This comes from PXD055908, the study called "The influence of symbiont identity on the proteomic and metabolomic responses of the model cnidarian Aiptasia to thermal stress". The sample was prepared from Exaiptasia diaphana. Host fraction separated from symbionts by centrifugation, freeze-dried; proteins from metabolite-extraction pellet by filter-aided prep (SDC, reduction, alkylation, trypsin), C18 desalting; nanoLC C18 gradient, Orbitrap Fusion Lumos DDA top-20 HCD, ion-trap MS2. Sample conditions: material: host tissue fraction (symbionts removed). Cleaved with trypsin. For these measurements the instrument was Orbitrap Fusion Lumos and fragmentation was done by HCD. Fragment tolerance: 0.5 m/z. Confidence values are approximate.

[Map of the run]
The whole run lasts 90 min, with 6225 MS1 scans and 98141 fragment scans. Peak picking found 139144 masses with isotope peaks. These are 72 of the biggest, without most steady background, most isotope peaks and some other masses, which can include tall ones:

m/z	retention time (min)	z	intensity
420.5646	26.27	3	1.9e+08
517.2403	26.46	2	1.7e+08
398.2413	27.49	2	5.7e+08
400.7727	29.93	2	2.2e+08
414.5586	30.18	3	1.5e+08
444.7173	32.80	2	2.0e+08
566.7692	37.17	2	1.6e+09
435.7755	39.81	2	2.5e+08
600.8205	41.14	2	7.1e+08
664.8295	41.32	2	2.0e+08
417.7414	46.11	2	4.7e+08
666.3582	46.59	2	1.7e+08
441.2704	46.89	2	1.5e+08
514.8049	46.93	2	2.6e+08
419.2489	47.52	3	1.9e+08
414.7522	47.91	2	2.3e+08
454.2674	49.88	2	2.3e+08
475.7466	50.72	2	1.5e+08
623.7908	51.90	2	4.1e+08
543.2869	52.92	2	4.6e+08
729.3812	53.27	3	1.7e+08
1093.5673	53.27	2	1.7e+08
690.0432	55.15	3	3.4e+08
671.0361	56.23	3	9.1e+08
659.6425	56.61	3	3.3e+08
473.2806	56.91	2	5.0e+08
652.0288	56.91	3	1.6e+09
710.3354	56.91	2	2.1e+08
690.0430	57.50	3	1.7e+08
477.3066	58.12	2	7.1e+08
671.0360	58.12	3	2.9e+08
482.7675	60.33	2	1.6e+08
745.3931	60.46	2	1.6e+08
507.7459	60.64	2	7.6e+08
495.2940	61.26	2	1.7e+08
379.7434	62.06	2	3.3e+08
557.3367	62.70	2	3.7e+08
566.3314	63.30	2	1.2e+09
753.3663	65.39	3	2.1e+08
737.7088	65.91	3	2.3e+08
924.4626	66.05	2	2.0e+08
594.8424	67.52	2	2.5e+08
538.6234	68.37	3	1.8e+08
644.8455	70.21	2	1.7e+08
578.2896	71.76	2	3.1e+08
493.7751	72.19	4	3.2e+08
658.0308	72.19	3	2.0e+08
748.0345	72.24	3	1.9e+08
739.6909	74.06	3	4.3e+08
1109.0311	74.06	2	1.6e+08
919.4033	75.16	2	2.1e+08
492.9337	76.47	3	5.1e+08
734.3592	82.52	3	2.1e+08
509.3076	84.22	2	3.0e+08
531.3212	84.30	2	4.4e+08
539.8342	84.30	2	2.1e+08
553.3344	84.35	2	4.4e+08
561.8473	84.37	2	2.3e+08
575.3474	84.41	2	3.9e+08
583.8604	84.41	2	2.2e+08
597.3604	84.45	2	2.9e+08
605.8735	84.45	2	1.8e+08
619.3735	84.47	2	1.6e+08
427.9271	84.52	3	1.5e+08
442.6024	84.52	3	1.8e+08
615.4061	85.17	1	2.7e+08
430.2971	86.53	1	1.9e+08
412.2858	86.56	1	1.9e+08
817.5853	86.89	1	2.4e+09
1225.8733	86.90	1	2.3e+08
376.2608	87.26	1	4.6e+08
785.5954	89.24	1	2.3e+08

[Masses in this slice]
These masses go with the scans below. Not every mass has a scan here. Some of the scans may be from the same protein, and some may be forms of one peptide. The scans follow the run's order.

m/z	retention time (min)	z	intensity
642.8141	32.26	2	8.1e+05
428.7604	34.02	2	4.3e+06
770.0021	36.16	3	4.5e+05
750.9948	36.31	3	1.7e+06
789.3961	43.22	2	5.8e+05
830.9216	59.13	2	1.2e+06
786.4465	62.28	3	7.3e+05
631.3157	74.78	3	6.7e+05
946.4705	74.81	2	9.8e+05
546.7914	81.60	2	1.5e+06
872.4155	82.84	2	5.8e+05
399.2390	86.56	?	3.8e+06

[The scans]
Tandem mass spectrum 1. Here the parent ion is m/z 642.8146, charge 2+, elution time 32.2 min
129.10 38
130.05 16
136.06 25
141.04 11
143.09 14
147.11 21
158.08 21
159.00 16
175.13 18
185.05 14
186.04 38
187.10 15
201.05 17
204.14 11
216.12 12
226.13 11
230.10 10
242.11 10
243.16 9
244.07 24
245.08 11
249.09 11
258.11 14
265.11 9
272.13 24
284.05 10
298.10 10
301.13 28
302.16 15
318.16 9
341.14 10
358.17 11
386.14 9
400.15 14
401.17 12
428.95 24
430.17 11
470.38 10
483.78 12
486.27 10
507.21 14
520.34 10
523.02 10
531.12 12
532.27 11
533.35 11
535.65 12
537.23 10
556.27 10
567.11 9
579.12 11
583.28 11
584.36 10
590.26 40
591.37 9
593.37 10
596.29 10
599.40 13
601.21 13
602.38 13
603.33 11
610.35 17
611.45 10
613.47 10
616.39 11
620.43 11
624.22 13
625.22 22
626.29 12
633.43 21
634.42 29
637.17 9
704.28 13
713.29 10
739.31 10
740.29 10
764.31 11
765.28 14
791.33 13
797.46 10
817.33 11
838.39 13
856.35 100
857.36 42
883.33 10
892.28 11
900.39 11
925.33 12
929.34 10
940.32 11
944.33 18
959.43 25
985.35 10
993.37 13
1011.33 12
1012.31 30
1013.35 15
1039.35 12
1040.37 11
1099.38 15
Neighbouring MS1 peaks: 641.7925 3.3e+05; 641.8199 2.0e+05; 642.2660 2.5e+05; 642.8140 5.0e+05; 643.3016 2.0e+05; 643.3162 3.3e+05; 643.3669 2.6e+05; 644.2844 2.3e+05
Leading candidate: NADQPDLTGTPR - 0.80; or anything else - 0.20
From: Anoctamin (A0A913YJK1), if the peptide is right
Peaks accounted for: 175.13 -> y1; 272.13 -> y2; 531.12 -> y5; 856.35 -> y8; 1099.38 -> y10; 186.04 -> b2; 301.13 -> b3; 284.05 -> b3-17; 158.08 -> a2 or y1-17; 428.95 -> b4 or y8^2; 838.39 -> b8-17 or y8-18; 857.36 -> y8 isotope

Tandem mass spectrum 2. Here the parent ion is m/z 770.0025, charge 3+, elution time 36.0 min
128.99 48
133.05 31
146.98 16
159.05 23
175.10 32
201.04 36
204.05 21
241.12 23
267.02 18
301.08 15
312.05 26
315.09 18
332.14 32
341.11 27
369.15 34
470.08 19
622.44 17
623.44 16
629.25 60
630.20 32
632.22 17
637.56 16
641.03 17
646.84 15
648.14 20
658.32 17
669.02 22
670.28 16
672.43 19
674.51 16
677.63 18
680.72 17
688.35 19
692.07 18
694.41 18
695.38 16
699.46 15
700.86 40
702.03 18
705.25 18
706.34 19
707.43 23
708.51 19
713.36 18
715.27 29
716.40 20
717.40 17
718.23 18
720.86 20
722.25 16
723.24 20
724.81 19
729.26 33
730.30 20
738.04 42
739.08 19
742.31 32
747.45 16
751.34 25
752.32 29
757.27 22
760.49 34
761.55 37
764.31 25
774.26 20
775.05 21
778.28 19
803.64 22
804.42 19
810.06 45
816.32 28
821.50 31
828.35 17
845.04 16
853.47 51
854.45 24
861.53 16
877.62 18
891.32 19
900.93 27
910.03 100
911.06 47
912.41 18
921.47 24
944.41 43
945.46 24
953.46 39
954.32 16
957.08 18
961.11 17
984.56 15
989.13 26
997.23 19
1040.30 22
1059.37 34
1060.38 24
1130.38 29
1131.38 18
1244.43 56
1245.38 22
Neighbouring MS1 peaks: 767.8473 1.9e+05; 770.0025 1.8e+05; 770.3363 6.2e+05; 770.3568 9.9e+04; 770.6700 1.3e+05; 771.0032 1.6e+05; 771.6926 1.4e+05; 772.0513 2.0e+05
Leading candidate: GNC(cam)ASLSAM(ox)GVNADQTC(cam)SVH(cam)R - 0.70; or anything else - 0.30
From: Uncharacterized protein (A0A913XKM4), if the peptide is right
Peaks accounted for: 175.10 -> y1; 369.15 -> y2; 715.27 -> y5; 816.32 -> y6; 944.41 -> y7; 1059.37 -> y8; 1130.38 -> y9; 1244.43 -> y10; 672.43 -> y11^2; 700.86 -> y12^2; 774.26 -> y13^2; 810.06 -> y14^2; 853.47 -> y15^2; 910.03 -> y16^2; 953.46 -> y17^2; 989.13 -> y18^2; 332.14 -> b3; 315.09 -> b3-17; 891.32 -> b9-17; 738.04 -> b15-18^2; 945.46 -> y7 isotope; 1060.38 -> y8 isotope; 1131.38 -> y9 isotope; 1245.38 -> y10 isotope

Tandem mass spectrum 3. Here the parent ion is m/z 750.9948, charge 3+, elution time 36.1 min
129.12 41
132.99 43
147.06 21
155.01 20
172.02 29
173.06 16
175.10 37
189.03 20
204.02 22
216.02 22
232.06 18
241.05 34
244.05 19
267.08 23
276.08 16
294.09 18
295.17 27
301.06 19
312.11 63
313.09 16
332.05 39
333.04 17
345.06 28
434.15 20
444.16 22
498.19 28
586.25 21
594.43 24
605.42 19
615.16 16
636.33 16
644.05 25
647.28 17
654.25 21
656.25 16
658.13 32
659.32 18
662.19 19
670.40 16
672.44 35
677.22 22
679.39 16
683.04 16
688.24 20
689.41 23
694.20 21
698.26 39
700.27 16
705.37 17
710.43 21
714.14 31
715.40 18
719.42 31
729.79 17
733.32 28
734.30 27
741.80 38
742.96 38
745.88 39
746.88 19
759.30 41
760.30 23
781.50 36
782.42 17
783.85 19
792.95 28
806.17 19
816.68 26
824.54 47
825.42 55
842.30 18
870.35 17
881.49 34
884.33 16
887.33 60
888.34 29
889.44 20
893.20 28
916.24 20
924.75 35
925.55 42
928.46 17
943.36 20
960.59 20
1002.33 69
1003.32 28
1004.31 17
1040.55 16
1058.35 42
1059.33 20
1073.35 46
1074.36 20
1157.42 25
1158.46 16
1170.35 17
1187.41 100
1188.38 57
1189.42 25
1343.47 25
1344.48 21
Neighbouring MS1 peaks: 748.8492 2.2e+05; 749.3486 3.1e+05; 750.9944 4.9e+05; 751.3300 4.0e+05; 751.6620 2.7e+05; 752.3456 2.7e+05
Leading candidate: GNC(cam)ASLSAM(ox)GVNADQTC(cam)SVHR - 0.99
From: Uncharacterized protein (A0A913XKM4)
Peaks accounted for: 175.10 -> y1; 312.11 -> y2; 498.19 -> y4; 658.13 -> y5; 759.30 -> y6; 887.33 -> y7; 444.16 -> y7^2; 1002.33 -> y8; 1073.35 -> y9; 1187.41 -> y10; 594.43 -> y10^2; 644.05 -> y11^2; 1343.47 -> y12; 672.44 -> y12^2; 745.88 -> y13^2; 781.50 -> y14^2; 824.54 -> y15^2; 881.49 -> y16^2; 924.75 -> y17^2; 960.59 -> y18^2; 1040.55 -> y19^2; 172.02 -> b2; 332.05 -> b3; 294.09 -> y2-18; 870.35 -> y7-17; 155.01 -> b2-17; 662.19 -> a7; 659.32 -> y5 isotope; 760.30 -> y6 isotope; 888.34 -> y7 isotope; 1003.32 -> y8 isotope; 1074.36 -> y9 isotope; 1188.38 -> y10 isotope; 1344.48 -> y12 isotope

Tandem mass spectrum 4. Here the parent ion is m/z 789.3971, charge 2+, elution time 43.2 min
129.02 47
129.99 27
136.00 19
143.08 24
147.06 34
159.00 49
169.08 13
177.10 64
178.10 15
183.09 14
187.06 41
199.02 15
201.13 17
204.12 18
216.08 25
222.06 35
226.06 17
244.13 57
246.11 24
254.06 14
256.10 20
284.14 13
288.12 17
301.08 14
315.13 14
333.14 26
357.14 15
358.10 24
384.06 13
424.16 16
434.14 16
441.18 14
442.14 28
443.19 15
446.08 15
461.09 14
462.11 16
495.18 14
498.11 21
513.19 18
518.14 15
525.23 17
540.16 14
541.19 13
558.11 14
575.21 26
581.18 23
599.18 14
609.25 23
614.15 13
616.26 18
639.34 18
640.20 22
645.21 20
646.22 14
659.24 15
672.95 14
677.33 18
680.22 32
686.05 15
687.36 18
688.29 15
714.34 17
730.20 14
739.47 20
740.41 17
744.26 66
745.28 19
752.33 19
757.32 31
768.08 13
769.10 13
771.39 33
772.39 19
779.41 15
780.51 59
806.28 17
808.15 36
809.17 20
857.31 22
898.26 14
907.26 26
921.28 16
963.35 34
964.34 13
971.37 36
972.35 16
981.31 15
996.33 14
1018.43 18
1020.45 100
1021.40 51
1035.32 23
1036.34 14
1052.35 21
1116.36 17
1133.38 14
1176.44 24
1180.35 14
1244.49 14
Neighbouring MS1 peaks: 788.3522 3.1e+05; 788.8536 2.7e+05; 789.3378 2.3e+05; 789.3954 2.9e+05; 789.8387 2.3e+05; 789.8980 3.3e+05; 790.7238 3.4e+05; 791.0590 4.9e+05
Leading candidate: QSGEGVGPQEYTVVK - 0.99
From: leucine--tRNA ligase (A0A913YK10)
Peaks accounted for: 147.06 -> y1; 246.11 -> y2; 446.08 -> y4; 609.25 -> y5; 963.35 -> y8; 1020.45 -> y9; 1176.44 -> y11; 216.08 -> b2; 558.11 -> b6; 129.02 -> y1-18; 199.02 -> b2-17; 256.10 -> b3-17; 384.06 -> b4-18; 441.18 -> b5-18; 442.14 -> b5-17; 540.16 -> b6-18; 780.51 -> precursor-18^2; 136.00 -> imm. Y; 964.34 -> y8 isotope; 1021.40 -> y9 isotope

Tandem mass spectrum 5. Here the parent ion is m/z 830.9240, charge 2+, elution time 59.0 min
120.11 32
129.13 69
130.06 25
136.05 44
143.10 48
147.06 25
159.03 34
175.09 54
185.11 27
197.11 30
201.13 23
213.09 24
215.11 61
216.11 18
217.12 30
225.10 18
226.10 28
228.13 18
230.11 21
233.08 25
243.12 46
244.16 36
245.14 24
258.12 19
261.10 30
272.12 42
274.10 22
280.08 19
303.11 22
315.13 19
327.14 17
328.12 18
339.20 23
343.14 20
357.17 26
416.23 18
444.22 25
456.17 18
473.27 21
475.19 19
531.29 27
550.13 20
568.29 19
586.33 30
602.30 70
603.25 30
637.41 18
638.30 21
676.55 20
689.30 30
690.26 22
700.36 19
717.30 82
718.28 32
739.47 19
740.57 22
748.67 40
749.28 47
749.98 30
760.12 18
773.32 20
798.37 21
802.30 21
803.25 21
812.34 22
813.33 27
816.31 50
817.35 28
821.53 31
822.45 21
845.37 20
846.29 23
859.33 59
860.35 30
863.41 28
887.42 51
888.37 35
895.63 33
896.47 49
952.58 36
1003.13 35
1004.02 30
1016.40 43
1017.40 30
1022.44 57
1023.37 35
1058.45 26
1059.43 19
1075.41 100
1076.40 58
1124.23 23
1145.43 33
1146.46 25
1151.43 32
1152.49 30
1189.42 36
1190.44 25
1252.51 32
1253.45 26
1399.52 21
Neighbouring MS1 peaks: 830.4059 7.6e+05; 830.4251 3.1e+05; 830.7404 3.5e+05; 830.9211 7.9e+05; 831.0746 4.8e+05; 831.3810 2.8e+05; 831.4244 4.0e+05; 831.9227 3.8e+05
Leading candidate: SALAENPDNYGLLQR - 0.99
From: dCMP deaminase (A0A913Y3D2)
Peaks accounted for: 175.09 -> y1; 303.11 -> y2; 416.23 -> y3; 749.28 -> y6; 863.41 -> y7; 1189.42 -> y10; 159.03 -> b2; 272.12 -> b3; 343.14 -> b4; 798.37 -> b8; 846.29 -> y7-17; 315.13 -> a4; 444.22 -> a5; 568.29 -> b6-18 or y5-18; 586.33 -> y5 or b6; 1058.45 -> b10-17 or y9-17; 1075.41 -> y9 or b10; 821.53 -> precursor-18^2; 136.05 -> imm. Y; 1190.44 -> y10 isotope

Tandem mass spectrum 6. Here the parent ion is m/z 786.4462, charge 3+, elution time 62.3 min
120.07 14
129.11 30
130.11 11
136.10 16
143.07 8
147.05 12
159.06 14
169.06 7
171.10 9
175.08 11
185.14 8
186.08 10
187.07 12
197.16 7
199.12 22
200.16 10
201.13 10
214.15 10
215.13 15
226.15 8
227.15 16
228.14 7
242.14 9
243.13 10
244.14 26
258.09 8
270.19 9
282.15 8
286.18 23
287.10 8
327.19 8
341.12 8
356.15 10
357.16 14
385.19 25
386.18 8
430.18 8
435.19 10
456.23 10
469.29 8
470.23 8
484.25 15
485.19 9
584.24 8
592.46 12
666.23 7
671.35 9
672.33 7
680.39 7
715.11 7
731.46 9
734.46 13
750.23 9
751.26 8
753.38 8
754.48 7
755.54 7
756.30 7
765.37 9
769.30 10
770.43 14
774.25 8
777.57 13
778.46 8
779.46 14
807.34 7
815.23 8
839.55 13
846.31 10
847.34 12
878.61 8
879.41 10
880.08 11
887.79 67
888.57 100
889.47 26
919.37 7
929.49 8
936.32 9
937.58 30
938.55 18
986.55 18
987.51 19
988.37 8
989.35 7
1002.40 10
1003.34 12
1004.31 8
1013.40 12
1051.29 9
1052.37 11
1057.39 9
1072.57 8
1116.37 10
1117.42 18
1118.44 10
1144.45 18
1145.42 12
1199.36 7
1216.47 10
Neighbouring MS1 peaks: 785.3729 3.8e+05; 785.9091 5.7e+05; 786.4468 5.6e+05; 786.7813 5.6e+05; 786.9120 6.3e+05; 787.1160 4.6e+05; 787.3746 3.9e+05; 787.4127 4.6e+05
Leading candidate: VDAVVVPPLPQRPVVTANASEAK - 0.99
From: PX domain-containing protein (A0A913XGQ7)
Peaks accounted for: 147.05 -> y1; 839.55 -> y16^2; 887.79 -> y17^2; 937.58 -> y18^2; 1072.57 -> y21^2; 715.11 -> y21^3; 215.13 -> b2; 286.18 -> b3; 385.19 -> b4; 484.25 -> b5; 680.39 -> b7; 777.57 -> b8; 129.11 -> y1-18; 201.13 -> y2-17; 197.16 -> b2-18; 187.07 -> a2; 258.09 -> a3; 357.16 -> a4; 456.23 -> a5; 734.46 -> b14^2 or y14^2; 987.51 -> b10 or y19^2; 386.18 -> b4 isotope; 778.46 -> b8 isotope

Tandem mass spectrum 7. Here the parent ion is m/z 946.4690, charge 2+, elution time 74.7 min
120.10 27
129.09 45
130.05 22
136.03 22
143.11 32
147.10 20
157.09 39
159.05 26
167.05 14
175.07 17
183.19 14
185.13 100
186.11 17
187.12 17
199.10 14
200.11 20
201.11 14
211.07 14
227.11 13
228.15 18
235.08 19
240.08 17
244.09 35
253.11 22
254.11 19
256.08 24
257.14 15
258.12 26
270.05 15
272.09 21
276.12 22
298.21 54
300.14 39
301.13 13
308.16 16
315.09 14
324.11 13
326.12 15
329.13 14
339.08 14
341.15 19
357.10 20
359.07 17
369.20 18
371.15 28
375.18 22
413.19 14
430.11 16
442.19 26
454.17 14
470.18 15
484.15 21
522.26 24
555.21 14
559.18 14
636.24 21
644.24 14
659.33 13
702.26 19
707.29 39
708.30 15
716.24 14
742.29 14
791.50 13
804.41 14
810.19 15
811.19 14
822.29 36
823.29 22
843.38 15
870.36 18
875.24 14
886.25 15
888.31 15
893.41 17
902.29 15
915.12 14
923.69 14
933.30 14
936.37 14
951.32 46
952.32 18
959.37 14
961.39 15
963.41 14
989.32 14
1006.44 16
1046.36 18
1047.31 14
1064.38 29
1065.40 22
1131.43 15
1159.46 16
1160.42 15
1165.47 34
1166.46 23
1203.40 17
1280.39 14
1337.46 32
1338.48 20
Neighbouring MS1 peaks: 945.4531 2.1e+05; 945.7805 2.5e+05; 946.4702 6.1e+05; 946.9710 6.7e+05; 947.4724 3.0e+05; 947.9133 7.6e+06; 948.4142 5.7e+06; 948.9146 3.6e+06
Leading candidate: LALADAGDTLEDANFVEK - 0.99
From: leucine--tRNA ligase (A0A913YK10)
Peaks accounted for: 147.10 -> y1; 276.12 -> y2; 375.18 -> y3; 522.26 -> y4; 636.24 -> y5; 707.29 -> y6; 822.29 -> y7; 951.32 -> y8; 1064.38 -> y9; 1165.47 -> y10; 1280.39 -> y11; 1337.46 -> y12; 185.13 -> b2; 298.21 -> b3; 369.20 -> b4; 484.15 -> b5; 555.21 -> b6; 129.09 -> y1-18; 357.10 -> y3-18; 933.30 -> y8-18; 167.05 -> b2-18; 157.09 -> a2; 270.05 -> a3; 341.15 -> a4; 120.10 -> imm. F; 708.30 -> y6 isotope; 823.29 -> y7 isotope; 952.32 -> y8 isotope; 1065.40 -> y9 isotope; 1166.46 -> y10 isotope; 1338.48 -> y12 isotope

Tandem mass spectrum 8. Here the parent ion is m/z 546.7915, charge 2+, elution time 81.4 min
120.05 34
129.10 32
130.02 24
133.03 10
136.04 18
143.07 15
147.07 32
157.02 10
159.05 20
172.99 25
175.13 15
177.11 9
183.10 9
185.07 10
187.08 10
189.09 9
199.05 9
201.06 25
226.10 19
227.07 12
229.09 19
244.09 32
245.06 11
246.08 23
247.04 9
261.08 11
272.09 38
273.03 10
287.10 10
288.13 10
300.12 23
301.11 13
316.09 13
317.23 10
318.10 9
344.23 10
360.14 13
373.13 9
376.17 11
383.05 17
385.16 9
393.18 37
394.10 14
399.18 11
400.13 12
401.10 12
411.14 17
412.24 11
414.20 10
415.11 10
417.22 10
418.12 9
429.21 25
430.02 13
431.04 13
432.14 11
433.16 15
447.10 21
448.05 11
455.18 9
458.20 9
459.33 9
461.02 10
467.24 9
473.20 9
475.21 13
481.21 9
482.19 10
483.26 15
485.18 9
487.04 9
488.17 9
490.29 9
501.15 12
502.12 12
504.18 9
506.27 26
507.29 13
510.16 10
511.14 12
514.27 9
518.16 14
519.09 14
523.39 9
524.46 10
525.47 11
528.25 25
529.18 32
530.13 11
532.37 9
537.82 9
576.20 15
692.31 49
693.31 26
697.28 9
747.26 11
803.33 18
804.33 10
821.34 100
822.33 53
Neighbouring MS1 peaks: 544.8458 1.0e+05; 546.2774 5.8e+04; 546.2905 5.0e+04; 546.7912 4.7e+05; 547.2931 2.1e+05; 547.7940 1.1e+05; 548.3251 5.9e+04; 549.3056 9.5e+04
Leading candidate: DGVEWLFVK - 0.99
From: 5'-nucleotidase (A0A913XWT0)
Peaks accounted for: 147.07 -> y1; 246.08 -> y2; 393.18 -> y3; 506.27 -> y4; 692.31 -> y5; 821.34 -> y6; 172.99 -> b2; 272.09 -> b3; 129.10 -> y1-18; 229.09 -> y2-17; 376.17 -> y3-17; 383.05 -> b4-18; 244.09 -> a3; 537.82 -> precursor-18^2; 120.05 -> imm. F; 159.05 -> imm. W; 394.10 -> y3 isotope; 693.31 -> y5 isotope; 822.33 -> y6 isotope

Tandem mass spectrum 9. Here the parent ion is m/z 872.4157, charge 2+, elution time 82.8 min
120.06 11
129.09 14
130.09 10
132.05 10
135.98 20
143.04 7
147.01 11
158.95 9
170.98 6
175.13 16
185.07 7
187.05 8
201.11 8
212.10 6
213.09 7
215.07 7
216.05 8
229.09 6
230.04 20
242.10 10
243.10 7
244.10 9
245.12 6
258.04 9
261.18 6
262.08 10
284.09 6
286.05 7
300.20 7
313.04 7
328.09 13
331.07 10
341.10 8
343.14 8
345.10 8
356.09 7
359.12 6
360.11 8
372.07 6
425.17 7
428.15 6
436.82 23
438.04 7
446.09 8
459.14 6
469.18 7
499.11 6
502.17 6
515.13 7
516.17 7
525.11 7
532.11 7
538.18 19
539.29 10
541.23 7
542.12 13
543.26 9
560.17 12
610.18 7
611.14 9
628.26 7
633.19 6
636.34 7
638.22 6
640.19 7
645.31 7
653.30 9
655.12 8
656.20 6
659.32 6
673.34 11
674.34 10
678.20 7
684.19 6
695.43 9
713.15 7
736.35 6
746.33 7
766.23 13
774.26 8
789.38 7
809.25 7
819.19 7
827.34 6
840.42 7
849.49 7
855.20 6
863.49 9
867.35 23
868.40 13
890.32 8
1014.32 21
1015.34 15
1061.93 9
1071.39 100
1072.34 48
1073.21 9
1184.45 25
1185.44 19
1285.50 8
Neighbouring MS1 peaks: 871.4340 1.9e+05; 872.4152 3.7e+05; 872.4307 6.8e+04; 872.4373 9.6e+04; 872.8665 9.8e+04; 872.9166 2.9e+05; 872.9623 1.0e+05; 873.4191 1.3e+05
Leading candidate: NDDNTLGFTLDLYSR - 0.99
From: PX domain-containing protein (A0A913XGQ7)
Peaks accounted for: 175.13 -> y1; 262.08 -> y2; 425.17 -> y3; 538.18 -> y4; 653.30 -> y5; 766.23 -> y6; 867.35 -> y7; 1014.32 -> y8; 1071.39 -> y9; 1184.45 -> y10; 1285.50 -> y11; 230.04 -> b2; 345.10 -> b3; 459.14 -> b4; 560.17 -> b5; 673.34 -> b6; 244.10 -> y2-18; 212.10 -> b2-18; 213.09 -> b2-17; 328.09 -> b3-17; 542.12 -> b5-18; 655.12 -> b6-18; 713.15 -> b7-17; 532.11 -> a5; 645.31 -> a6; 863.49 -> precursor-18^2; 120.06 -> imm. F; 135.98 -> imm. Y; 868.40 -> y7 isotope; 1015.34 -> y8 isotope; 1072.34 -> y9 isotope; 1185.44 -> y10 isotope

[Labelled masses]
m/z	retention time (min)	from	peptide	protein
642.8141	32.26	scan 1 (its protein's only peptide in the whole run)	NADQPDLTGTPR (uncertain)	Anoctamin (A0A913YJK1), if the peptide is right (rests on one peptide)
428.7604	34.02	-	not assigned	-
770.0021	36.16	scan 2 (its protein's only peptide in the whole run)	GNC(cam)ASLSAM(ox)GVNADQTC(cam)SVH(cam)R (uncertain)	Uncharacterized protein (A0A913XKM4), if the peptide is right (rests on one peptide)
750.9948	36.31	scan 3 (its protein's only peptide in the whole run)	GNC(cam)ASLSAM(ox)GVNADQTC(cam)SVHR	Uncharacterized protein (A0A913XKM4) (rests on one peptide)
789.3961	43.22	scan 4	QSGEGVGPQEYTVVK	leucine--tRNA ligase (A0A913YK10)
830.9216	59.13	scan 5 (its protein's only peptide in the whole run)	SALAENPDNYGLLQR	dCMP deaminase (A0A913Y3D2) (rests on one peptide)
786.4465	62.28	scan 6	VDAVVVPPLPQRPVVTANASEAK	PX domain-containing protein (A0A913XGQ7)
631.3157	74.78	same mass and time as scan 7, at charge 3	LALADAGDTLEDANFVEK	leucine--tRNA ligase (A0A913YK10)
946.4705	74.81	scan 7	LALADAGDTLEDANFVEK	leucine--tRNA ligase (A0A913YK10)
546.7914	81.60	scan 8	DGVEWLFVK	5'-nucleotidase (A0A913XWT0)
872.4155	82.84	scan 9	NDDNTLGFTLDLYSR	PX domain-containing protein (A0A913XGQ7)
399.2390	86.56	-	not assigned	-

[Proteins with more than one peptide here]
- Scans 4 and 7: 2 peptides of leucine--tRNA ligase (A0A913YK10). These scans cover residues 281-295 and 768-785 of its 1197 residues.
- Scans 6 and 9: 2 peptides of PX domain-containing protein (A0A913XGQ7). These scans cover residues 68-90 and 255-269 of its 374 residues.